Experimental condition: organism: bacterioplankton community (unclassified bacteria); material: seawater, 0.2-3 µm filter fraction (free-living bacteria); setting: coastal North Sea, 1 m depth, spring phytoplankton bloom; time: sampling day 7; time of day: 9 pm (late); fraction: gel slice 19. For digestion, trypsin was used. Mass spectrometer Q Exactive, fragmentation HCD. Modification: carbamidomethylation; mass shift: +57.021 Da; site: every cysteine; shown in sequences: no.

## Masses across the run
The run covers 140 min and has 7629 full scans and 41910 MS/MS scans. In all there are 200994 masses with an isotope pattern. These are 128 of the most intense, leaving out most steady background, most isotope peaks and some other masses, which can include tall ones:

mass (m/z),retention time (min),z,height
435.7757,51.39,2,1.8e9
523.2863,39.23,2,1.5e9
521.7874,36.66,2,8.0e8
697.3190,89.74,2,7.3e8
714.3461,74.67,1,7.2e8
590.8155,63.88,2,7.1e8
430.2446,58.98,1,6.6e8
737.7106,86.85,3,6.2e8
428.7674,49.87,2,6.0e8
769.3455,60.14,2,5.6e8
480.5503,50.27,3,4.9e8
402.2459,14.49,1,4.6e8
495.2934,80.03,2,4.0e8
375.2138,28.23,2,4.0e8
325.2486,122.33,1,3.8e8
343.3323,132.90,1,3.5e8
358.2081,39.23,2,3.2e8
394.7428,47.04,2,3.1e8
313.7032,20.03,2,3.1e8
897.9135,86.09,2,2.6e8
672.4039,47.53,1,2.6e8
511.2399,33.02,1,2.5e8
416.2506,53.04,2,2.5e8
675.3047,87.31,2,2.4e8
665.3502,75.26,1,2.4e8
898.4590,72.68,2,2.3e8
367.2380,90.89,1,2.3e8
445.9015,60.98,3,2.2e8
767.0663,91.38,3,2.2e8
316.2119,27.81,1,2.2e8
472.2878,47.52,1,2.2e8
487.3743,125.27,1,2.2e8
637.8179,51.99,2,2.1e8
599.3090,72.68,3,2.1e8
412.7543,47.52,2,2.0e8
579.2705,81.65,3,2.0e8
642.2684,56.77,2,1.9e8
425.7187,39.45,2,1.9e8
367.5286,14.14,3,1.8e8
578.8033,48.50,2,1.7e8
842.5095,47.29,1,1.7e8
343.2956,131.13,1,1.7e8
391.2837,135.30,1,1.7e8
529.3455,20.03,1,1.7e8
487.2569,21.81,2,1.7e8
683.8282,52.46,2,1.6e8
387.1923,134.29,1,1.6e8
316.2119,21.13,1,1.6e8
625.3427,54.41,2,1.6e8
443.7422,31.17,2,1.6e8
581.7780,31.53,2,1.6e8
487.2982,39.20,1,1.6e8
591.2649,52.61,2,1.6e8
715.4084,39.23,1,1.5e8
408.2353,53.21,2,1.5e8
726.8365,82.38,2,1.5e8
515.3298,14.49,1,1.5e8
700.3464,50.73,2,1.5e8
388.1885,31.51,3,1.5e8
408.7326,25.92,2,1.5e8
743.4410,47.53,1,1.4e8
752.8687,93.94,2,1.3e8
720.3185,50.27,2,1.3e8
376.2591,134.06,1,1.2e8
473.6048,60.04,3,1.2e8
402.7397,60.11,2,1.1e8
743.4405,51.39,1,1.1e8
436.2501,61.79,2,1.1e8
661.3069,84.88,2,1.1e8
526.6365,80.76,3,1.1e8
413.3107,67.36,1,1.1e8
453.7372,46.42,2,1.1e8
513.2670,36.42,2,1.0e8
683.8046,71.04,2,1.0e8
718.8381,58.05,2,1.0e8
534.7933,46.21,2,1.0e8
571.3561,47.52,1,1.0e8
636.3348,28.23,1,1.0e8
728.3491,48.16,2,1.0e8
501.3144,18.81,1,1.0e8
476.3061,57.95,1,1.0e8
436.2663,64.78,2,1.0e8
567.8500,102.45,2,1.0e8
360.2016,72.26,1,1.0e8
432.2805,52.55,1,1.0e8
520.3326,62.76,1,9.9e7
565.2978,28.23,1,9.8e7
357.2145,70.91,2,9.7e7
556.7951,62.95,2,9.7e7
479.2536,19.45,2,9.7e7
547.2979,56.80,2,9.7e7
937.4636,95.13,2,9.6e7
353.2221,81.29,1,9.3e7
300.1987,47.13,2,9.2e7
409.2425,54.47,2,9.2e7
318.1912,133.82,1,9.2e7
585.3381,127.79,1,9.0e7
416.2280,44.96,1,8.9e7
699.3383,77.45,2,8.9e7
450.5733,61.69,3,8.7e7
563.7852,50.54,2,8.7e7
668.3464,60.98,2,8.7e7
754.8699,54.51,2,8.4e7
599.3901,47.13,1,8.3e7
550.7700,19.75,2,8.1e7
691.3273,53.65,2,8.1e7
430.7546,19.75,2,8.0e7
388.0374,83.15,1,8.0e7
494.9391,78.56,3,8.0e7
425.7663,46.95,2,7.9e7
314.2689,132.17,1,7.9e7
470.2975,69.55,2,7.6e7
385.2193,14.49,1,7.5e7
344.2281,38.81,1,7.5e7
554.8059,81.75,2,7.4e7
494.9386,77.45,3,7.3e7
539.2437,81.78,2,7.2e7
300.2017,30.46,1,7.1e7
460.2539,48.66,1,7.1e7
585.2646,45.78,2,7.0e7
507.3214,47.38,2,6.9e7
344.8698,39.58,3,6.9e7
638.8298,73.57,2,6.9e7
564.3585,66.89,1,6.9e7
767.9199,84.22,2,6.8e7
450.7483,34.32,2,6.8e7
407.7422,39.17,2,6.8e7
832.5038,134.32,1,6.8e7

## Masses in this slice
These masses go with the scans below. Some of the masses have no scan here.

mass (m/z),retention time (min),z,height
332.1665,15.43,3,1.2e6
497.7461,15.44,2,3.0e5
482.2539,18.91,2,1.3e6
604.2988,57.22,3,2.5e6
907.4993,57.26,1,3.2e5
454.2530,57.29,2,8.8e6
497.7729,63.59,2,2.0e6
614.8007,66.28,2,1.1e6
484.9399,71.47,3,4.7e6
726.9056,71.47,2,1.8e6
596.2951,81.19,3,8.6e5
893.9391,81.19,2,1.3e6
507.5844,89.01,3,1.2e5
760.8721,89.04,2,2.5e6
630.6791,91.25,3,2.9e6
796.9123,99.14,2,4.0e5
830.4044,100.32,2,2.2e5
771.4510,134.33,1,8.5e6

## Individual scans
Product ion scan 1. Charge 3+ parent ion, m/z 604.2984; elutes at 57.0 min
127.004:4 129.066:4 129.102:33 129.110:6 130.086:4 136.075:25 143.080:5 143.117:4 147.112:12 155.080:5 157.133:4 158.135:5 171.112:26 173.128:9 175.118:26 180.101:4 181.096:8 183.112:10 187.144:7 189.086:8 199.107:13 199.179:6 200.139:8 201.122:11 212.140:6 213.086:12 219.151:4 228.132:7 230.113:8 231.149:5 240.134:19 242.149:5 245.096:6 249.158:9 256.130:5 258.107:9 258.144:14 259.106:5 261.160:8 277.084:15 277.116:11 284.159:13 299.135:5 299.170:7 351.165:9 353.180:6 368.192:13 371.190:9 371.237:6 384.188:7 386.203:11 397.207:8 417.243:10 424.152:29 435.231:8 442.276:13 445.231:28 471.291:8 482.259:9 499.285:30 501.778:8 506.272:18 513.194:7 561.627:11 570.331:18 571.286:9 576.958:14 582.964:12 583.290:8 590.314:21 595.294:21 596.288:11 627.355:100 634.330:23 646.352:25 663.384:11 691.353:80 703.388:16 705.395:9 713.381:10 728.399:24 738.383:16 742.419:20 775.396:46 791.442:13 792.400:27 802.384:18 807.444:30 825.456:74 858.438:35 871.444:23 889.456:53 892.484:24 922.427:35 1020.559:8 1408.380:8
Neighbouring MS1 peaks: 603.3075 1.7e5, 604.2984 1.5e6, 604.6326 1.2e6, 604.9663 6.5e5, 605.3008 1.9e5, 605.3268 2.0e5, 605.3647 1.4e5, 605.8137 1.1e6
Proposed sequence: KEQIFEM(ox)PTGGAAIM(ox)R
Probability correct: 0.99
Identified fragments: 175.118: y1; 240.134: b2-18; 256.130: internal PTG; 258.144: b2; 353.180: internal EQI-18; 368.192: b3-18; 371.190: internal EQI; 371.237: y3-64; 384.188: internal PTGGA; 386.203: b3; 424.152: internal FEM(ox); 435.231: y3; 442.276: y4-64; 445.231: y9^2; 471.291: a4; 482.259: b4-17; 499.285: b4; 506.272: y4; 570.331: y6-64; 582.964: prec-64^3; 627.355: y7-64; 634.330: y6; 646.352: b5; 691.353: y7; 728.399: y8-64; 775.396: b6; 792.400: y8; 825.456: y9-64; 858.438: b7-64; 871.444: y9-18; 889.456: y9; 922.427: b7

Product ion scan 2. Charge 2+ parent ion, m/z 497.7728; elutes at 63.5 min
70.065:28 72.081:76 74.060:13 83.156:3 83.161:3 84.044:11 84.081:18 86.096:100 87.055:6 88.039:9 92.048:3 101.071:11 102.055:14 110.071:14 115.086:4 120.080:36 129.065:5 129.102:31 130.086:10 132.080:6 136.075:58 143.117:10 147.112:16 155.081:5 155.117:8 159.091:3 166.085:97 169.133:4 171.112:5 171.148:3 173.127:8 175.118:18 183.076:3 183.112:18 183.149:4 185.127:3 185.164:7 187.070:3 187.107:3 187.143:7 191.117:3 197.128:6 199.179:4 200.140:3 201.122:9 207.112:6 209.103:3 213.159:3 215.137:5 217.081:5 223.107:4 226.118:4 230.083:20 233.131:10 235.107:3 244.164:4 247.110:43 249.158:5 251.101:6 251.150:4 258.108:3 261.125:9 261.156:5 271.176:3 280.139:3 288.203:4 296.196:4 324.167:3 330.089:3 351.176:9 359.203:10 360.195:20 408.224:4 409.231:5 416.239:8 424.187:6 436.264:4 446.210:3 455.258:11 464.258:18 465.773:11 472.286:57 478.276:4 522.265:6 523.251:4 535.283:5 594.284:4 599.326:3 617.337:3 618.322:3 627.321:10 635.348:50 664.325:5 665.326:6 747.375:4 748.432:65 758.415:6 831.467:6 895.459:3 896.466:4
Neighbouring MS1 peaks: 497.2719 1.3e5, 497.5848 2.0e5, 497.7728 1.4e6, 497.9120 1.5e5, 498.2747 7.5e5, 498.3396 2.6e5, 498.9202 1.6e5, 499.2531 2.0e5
Proposed sequence: VM(ox)LYPSR(me)V
Probability correct: 0.90
Identified fragments: 70.065: immonium P; 72.081: immonium V; 86.096: immonium L/I; 136.075: immonium Y; 183.112: b2-64; 233.131: internal M(ox)L-28; 247.110: b2; 261.125: internal M(ox)L; 271.176: y2-17; 288.203: y2; 296.196: b3-64; 360.195: b3; 424.187: internal M(ox)LY; 455.258: y4-17; 465.773: prec-64^2; 472.286: y4; 523.251: b4; 617.337: y5-18; 618.322: y5-17; 635.348: y5; 748.432: y6; 831.467: y7-64; 895.459: y7

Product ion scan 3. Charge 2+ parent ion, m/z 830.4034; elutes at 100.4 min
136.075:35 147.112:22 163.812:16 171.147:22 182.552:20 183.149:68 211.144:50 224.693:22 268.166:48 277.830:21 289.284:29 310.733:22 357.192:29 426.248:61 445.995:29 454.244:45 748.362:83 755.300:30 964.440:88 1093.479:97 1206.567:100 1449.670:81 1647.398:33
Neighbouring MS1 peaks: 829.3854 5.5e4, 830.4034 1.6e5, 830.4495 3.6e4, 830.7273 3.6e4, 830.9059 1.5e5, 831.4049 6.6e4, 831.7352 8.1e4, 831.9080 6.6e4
Proposed sequence: PLGWLESEPEAFER
Probability correct: 0.90
Identified fragments: 183.149: a2; 211.144: b2; 268.166: b3; 357.192: internal LGW; 426.248: a4; 454.244: b4; 748.362: y6; 964.440: y8; 1093.479: y9; 1206.567: y10; 1449.670: y12

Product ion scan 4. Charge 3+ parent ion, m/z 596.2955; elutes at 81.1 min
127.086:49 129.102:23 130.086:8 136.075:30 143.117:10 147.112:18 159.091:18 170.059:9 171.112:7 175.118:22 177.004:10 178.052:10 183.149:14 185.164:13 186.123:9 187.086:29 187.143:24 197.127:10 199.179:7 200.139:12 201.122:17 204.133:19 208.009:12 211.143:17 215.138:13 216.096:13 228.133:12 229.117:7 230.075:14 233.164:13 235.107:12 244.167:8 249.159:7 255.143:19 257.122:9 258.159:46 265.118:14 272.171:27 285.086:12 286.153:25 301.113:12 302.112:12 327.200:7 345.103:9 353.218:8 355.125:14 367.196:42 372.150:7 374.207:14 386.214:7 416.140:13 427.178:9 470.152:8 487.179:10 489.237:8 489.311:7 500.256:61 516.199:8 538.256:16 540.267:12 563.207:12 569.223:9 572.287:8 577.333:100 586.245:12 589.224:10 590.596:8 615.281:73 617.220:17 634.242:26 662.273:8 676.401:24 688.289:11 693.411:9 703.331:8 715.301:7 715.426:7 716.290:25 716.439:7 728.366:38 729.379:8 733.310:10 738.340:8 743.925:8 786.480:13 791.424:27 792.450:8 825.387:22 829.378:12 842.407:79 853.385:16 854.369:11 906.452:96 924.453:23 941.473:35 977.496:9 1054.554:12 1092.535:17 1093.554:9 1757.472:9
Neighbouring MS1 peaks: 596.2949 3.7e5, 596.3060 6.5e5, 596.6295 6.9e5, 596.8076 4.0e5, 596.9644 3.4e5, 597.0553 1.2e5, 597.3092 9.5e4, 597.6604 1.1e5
Proposed sequence: FDDNAAVIVNLDNNPR
Probability correct: 0.99
Identified fragments: 175.118: y1; 235.107: a2; 255.143: y2-17; 257.122: internal NAA; 272.171: y2; 301.113: internal DNA; 327.200: internal IVN; 345.103: internal DDN; 372.150: internal DNAA; 386.214: y3; 416.140: internal DDNA; 500.256: y4; 563.207: b5; 615.281: y5; 617.220: b6-17; 634.242: b6; 715.301: b7-18; 716.290: b7-17; 728.366: y6; 733.310: b7; 825.387: y7-17; 829.378: b8-17; 842.407: y7; 924.453: y8-17; 941.473: y8; 1054.554: y9

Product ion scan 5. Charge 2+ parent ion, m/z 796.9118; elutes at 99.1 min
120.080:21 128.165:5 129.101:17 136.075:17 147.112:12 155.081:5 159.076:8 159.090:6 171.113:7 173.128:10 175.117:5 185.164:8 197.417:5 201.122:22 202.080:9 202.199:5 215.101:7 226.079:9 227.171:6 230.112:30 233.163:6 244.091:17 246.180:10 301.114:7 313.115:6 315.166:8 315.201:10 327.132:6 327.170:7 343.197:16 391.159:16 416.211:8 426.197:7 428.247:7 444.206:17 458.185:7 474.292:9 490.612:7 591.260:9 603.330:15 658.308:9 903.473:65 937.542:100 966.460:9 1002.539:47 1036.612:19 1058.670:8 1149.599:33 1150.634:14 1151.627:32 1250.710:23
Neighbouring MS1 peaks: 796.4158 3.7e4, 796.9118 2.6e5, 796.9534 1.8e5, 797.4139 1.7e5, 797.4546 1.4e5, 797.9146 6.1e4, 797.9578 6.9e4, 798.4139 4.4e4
Proposed sequence: LSNEFVSNVEDIVK
Probability correct: 0.99
Identified fragments: 120.080: immonium F; 129.101: y1-18; 147.112: y1; 173.128: a2; 201.122: b2; 246.180: y2; 315.166: b3; 391.159: internal NEF; 416.211: a4; 426.197: b4-18; 444.206: b4; 458.185: internal NVED; 474.292: y4; 603.330: y5; 903.473: y8; 1002.539: y9; 1149.599: y10
Probable co-eluting peptide: TGAIVDVPVGPELLGR, charge 2, m/z 796.95; its peaks: 159.076: b2; 175.117: y1; 230.112: b3; 343.197: b4; 937.542: y9; 1036.612: y10; 1250.710: y12

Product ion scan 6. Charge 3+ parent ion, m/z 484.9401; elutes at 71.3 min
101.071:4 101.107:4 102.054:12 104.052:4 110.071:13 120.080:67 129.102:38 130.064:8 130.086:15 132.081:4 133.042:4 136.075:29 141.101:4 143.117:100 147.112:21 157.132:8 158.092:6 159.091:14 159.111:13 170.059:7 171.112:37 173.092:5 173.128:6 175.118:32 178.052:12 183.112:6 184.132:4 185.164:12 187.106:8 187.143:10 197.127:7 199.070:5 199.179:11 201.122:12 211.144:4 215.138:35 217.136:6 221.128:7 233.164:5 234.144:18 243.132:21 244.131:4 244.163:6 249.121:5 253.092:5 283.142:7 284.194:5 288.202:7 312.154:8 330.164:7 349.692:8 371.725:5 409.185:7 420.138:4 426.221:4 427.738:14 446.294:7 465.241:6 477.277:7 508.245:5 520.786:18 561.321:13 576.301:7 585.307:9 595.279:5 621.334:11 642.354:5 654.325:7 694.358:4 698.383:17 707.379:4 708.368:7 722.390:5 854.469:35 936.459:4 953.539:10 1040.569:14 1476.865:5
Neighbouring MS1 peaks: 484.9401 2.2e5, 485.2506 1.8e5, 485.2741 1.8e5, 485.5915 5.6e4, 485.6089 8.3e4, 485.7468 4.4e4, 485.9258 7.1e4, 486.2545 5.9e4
Proposed sequence: AVLESVGVHDVLSK
Probability correct: 0.99
Identified fragments: 101.107: immonium K; 102.054: immonium E; 110.071: immonium H; 129.102: y1-18; 130.086: y1-17; 143.117: a2; 147.112: y1; 159.111: internal SV-28; 171.112: b2; 173.128: internal LS-28; 183.112: internal LS-18; 187.106: internal SV; 201.122: internal LS; 215.138: y4-17^2; 234.144: y2; 243.132: internal LE; 253.092: internal HD; 284.194: b3; 312.154: internal LES-18; 330.164: internal LES; 349.692: y6^2; 427.738: y8^2; 446.294: y4; 465.241: internal HDVL; 477.277: y9^2; 520.786: y10^2; 561.321: y5; 576.301: y11-18^2; 585.307: y11^2; 698.383: y6; 854.469: y8; 953.539: y9; 1040.569: y10

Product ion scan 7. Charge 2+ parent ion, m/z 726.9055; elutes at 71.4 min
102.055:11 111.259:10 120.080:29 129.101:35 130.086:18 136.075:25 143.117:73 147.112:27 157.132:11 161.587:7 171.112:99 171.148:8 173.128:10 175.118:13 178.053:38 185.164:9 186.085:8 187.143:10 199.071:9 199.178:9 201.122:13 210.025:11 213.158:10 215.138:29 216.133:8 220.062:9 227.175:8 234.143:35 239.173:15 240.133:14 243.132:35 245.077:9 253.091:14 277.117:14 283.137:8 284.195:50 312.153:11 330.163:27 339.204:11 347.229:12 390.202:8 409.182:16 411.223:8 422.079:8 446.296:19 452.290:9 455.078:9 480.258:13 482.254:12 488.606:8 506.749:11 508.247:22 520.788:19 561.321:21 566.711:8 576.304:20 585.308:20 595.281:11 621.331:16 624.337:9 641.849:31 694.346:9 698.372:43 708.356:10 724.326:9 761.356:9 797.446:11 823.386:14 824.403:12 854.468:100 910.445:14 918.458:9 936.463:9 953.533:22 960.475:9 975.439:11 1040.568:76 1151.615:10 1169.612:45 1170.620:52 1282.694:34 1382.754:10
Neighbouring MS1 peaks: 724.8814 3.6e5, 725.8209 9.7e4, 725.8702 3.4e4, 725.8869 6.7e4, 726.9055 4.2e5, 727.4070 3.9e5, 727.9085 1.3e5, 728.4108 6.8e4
Same neutral mass as scan 6, in a different charge state and at about the same time. Shared peaks include scan 6's y4, y5, y6, y8, y9, y10, y10^2 and y11^2.
Proposed sequence: AVLESVGVHDVLSK
Probability correct: 0.99
Identified fragments: 102.055: immonium E; 129.101: y1-18; 130.086: y1-17; 143.117: a2; 147.112: y1; 171.112: b2; 173.128: internal LS-28; 185.164: internal VL-28; 201.122: internal LS; 213.158: internal VL; 215.138: internal LE-28; 216.133: y2-18; 234.143: y2; 243.132: internal LE; 253.091: internal HD; 284.195: b3; 312.153: internal LES-18; 330.163: internal LES; 347.229: y3; 409.182: internal GVHD; 446.296: y4; 482.254: b5-18; 520.788: y10^2; 561.321: y5; 576.304: y11-18^2; 585.308: y11^2; 641.849: y12^2; 698.372: y6; 797.446: y7; 854.468: y8; 953.533: y9; 1040.568: y10; 1169.612: y11; 1170.620: y11+i; 1282.694: y12

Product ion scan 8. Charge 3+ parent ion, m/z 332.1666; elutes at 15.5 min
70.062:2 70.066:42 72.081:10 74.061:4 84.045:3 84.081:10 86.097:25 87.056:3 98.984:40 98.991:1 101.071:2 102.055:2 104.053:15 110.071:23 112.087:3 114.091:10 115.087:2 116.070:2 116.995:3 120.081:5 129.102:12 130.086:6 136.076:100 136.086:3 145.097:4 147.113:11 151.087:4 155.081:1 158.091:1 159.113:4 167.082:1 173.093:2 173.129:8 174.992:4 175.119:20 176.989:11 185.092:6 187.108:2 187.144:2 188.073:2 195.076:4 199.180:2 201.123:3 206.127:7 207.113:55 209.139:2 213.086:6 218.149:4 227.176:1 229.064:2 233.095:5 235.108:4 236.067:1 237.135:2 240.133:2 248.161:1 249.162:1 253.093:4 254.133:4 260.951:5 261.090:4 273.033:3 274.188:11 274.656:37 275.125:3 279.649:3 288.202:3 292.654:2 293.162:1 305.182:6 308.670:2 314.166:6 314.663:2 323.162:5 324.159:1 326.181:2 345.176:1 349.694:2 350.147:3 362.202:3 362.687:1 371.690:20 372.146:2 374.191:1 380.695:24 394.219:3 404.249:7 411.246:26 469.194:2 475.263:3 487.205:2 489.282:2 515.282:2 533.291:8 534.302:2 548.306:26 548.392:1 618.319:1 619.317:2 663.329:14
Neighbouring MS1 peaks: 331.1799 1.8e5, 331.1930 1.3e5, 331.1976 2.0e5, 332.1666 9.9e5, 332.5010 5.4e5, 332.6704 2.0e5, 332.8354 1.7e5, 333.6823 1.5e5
Proposed sequence: AYPDHHVR
Probability correct: 0.99
Identified fragments: 70.066: immonium P; 72.081: immonium V; 110.071: immonium H; 112.087: immonium R-17; 136.076: immonium Y; 158.091: y1-17; 175.119: y1; 185.092: internal PD-28; 206.127: y3^2; 207.113: a2; 209.139: internal HV-28; 213.086: internal PD; 235.108: b2; 237.135: internal HV; 253.093: internal DH; 254.133: y6^3; 274.188: y2; 274.656: y4^2; 275.125: internal HH; 323.162: y5-18^2; 350.147: internal PDH; 371.690: y6-18^2; 374.191: internal HHV; 380.695: y6^2; 394.219: y3-17; 411.246: y3; 487.205: internal PDHH; 548.306: y4; 663.329: y5

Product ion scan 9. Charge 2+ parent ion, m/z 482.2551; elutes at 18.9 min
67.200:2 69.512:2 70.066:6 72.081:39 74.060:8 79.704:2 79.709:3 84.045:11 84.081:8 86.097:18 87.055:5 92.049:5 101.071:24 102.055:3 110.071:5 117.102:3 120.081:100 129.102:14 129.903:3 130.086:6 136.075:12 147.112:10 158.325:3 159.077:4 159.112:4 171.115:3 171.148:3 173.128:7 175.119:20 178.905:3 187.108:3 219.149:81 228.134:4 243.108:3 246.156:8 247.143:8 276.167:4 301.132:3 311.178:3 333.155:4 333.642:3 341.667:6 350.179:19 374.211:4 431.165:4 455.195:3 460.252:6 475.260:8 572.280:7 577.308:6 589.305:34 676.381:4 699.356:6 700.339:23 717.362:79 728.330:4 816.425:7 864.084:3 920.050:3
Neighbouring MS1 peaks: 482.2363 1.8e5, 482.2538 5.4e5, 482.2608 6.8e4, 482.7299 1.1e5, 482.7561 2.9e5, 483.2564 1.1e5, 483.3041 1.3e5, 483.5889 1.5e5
Proposed sequence: FVQNTQAR
Probability correct: 0.99
Identified fragments: 72.081: immonium V; 74.060: immonium T; 84.045: immonium Q-17; 87.055: immonium N; 101.071: immonium Q; 120.081: immonium F; 175.119: y1; 219.149: a2; 228.134: internal VQ; 243.108: internal QN; 246.156: y2; 247.143: b2; 350.179: y6-18^2; 374.211: y3; 475.260: y4; 572.280: b5-18; 589.305: y5; 699.356: y6-18; 700.339: b6-18; 717.362: y6; 816.425: y7

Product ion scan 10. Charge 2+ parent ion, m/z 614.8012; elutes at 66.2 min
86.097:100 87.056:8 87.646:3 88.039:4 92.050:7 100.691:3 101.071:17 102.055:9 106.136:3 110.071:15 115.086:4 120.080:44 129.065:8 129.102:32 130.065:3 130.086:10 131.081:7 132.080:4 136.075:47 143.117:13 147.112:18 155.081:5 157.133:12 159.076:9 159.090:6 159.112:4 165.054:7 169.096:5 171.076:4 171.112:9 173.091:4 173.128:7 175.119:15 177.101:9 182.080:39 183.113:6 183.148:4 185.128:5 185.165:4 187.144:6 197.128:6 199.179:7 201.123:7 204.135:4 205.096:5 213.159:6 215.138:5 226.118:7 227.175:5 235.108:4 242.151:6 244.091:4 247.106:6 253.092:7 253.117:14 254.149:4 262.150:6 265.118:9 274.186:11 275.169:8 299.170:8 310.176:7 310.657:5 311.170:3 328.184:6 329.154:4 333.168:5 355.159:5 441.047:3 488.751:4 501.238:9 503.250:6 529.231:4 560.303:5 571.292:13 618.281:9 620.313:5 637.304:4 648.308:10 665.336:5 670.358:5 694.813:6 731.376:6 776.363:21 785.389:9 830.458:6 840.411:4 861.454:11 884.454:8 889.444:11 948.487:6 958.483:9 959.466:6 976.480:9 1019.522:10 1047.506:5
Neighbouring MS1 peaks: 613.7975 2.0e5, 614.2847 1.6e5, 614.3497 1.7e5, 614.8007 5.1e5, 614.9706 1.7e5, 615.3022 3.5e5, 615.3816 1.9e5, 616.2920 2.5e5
Proposed sequence: SREQFQLSAY
Probability correct: 0.99
Identified fragments: 86.097: immonium L/I; 101.071: immonium Q; 102.055: immonium E; 120.080: immonium F; 136.075: immonium Y; 182.080: y1; 235.108: y2-18; 253.117: y2; 488.751: b8^2; 501.238: b4; 620.313: a5; 648.308: b5; 776.363: b6; 861.454: a7; 889.444: b7; 948.487: a8; 958.483: b8-18; 959.466: b8-17; 976.480: b8; 1019.522: a9; 1047.506: b9

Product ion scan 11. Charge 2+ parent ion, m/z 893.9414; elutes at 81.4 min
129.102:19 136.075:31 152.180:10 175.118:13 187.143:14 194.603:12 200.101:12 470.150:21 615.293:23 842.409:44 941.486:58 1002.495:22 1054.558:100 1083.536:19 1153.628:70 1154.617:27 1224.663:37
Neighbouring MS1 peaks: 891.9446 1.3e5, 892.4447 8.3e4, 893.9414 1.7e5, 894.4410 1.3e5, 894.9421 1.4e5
Same neutral mass as scan 4, at another charge and at about the same time. Shared peaks include scan 4's y1, y7, y8 and y9.
Proposed sequence: FDDNAAVIVNLDNNPR
Probability correct: 0.90
Identified fragments: 175.118: y1; 842.409: y7; 941.486: y8; 1054.558: y9; 1153.628: y10; 1224.663: y11

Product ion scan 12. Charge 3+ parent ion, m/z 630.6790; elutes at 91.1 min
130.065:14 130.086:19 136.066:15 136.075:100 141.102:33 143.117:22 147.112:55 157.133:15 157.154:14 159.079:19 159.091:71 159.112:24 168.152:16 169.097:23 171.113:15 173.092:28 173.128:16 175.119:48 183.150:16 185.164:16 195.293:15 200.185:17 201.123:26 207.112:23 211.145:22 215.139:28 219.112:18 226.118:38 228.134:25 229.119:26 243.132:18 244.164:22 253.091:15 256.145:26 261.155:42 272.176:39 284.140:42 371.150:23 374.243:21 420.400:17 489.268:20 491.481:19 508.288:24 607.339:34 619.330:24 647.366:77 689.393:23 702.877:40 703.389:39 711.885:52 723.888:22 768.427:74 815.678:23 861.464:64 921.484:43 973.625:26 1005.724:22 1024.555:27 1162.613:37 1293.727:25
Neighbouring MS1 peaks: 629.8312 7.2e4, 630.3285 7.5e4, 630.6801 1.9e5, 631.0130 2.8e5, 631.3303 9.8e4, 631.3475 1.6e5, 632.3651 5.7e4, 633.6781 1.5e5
Proposed sequence: APWIEPLRGPNGLDLNK
Probability correct: 0.99
Identified fragments: 130.086: y1-17; 141.102: a2; 147.112: y1; 159.091: immonium W; 169.097: b2; 261.155: y2; 374.243: y3; 489.268: y4; 647.366: y12^2; 702.877: y13-18^2; 711.885: y13^2; 768.427: y14^2; 861.464: y15^2; 1293.727: y12

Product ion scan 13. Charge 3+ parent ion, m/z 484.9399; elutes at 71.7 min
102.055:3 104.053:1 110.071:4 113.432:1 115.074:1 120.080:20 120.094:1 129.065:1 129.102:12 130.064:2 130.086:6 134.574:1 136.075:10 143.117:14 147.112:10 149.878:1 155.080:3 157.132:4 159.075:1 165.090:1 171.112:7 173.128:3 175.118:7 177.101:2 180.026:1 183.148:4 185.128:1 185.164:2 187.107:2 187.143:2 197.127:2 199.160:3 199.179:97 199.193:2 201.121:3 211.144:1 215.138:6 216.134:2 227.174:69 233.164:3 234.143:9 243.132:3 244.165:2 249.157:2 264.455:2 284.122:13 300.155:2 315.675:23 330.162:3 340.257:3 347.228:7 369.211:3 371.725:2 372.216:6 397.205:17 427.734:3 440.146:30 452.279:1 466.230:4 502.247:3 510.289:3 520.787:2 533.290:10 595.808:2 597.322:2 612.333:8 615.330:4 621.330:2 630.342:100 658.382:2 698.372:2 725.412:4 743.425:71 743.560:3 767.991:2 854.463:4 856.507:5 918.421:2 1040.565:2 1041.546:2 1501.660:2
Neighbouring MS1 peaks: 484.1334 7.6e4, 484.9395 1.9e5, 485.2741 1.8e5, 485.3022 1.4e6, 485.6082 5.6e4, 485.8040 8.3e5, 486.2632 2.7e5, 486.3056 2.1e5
Same precursor as scan 6 and at about the same time. The peaks in common include that scan's b2, y1, y2, y6, y8, y8^2, y10 and y10^2.
Proposed sequence: AVLESVGVHDVLSK
Probability correct: 0.90
Identified fragments: 102.055: immonium E; 110.071: immonium H; 129.102: y1-18; 130.086: y1-17; 143.117: a2; 147.112: y1; 171.112: b2; 215.138: y4-17^2; 216.134: y2-18; 234.143: y2; 347.228: y3; 427.734: y8^2; 520.787: y10^2; 698.372: y6; 854.463: y8; 1040.565: y10

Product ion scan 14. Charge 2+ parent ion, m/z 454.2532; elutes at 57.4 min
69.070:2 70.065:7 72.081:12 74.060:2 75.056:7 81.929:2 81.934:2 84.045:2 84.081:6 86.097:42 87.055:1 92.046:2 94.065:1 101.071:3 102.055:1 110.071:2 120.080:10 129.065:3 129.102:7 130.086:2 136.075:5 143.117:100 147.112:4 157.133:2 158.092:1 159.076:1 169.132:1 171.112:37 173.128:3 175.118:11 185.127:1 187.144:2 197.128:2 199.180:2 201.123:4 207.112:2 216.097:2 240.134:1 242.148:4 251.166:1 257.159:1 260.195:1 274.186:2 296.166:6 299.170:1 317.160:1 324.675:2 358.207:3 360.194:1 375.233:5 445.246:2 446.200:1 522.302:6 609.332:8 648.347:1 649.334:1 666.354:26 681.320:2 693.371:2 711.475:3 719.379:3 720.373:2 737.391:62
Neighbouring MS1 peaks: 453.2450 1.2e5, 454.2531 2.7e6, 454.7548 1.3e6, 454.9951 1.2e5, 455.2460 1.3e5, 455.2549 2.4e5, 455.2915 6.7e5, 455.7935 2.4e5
Proposed sequence: GIAGSFTVR
Probability correct: 0.99
Identified fragments: 72.081: immonium V; 74.060: immonium T; 86.097: immonium L/I; 101.071: internal AG-28; 120.080: immonium F; 129.065: internal AG; 143.117: a2; 157.133: internal IA-28; 158.092: y1-17; 171.112: b2; 173.128: internal TV-28; 175.118: y1; 185.127: internal IA; 201.123: internal TV; 216.097: internal AGS; 242.148: b3; 257.159: y2-17; 274.186: y2; 296.166: y5-18^2; 299.170: b4; 324.675: y6-18^2; 358.207: y3-17; 360.194: y7-18^2; 375.233: y3; 445.246: prec-18^2; 522.302: y4; 609.332: y5; 648.347: y6-18; 666.354: y6; 719.379: y7-18; 737.391: y7

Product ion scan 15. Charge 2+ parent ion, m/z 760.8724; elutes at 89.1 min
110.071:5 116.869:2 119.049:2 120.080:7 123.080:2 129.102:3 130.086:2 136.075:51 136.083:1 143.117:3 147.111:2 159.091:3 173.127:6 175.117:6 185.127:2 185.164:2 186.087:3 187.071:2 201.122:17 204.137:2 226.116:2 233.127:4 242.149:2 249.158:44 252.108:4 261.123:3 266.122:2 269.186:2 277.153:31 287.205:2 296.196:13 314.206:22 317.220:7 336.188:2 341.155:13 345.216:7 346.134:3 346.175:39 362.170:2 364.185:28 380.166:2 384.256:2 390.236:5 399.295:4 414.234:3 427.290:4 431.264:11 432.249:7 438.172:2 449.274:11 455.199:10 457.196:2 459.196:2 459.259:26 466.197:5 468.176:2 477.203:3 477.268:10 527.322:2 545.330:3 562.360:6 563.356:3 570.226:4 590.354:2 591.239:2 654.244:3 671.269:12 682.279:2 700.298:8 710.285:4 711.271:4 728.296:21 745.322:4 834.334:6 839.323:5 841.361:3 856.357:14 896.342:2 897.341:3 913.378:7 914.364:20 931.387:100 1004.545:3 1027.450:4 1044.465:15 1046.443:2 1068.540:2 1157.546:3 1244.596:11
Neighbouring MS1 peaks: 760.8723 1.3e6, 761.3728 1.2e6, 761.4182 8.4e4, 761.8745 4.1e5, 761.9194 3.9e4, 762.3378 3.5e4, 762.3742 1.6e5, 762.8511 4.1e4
Proposed sequence: YLSLLPYTDNHQG
Probability correct: 0.99
Identified fragments: 110.071: immonium H; 136.075: immonium Y; 173.127: internal LS-28; 186.087: y2-18; 187.071: y2-17; 201.122: internal LS; 233.127: internal PY-28; 249.158: a2; 252.108: internal NH; 261.123: internal PY; 266.122: internal HQ; 277.153: b2; 296.196: internal LSL-18; 314.206: internal LSL; 336.188: a3; 341.155: y3; 346.175: b3-18; 362.170: internal PYT; 364.185: b3; 380.166: internal NHQ; 427.290: internal LSLL; 438.172: y4-17; 449.274: a4; 455.199: y4; 457.196: y8-18^2; 459.259: b4-18; 466.197: y8^2; 477.268: b4; 562.360: a5; 570.226: y5; 590.354: b5; 591.239: internal PYTDN; 654.244: y6-17; 671.269: y6; 728.296: internal PYTDNH; 834.334: y7; 913.378: y8-18; 914.364: y8-17; 931.387: y8; 1027.450: y9-17; 1044.465: y9; 1157.546: y10; 1244.596: y11

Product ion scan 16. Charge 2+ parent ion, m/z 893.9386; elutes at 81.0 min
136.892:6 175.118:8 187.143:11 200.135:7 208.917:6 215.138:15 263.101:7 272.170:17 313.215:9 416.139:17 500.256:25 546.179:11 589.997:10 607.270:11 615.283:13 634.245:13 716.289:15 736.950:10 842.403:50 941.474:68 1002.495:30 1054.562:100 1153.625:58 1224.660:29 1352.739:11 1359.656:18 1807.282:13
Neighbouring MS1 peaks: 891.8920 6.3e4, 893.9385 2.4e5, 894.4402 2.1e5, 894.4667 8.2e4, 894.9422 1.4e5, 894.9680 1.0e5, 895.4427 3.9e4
The same neutral mass as scan 4, at another charge and at about the same time. The peaks in common include that scan's b6, y1, y2, y4, y5, y7, y8 and y9.
Proposed sequence: FDDNAAVIVNLDNNPR
Probability correct: 0.99
Identified fragments: 175.118: y1; 263.101: b2; 272.170: y2; 416.139: internal DDNA; 500.256: y4; 546.179: b5-17; 615.283: y5; 634.245: b6; 716.289: b7-17; 842.403: y7; 941.474: y8; 1054.562: y9; 1153.625: y10; 1224.660: y11

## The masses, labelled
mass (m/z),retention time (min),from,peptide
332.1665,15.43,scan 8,AYPDHHVR
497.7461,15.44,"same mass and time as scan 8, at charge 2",AYPDHHVR
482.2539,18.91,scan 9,FVQNTQAR
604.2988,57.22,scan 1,KEQIFEM(ox)PTGGAAIM(ox)R
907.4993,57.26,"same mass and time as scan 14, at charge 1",GIAGSFTVR
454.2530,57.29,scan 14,GIAGSFTVR
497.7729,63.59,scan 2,VM(ox)LYPSR(me)V
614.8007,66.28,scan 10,SREQFQLSAY
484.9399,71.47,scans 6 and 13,AVLESVGVHDVLSK
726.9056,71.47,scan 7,AVLESVGVHDVLSK
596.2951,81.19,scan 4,FDDNAAVIVNLDNNPR
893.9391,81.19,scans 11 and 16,FDDNAAVIVNLDNNPR
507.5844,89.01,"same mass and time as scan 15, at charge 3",YLSLLPYTDNHQG
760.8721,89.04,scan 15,YLSLLPYTDNHQG
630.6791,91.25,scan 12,APWIEPLRGPNGLDLNK
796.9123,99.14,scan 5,LSNEFVSNVEDIVK
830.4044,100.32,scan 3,PLGWLESEPEAFER
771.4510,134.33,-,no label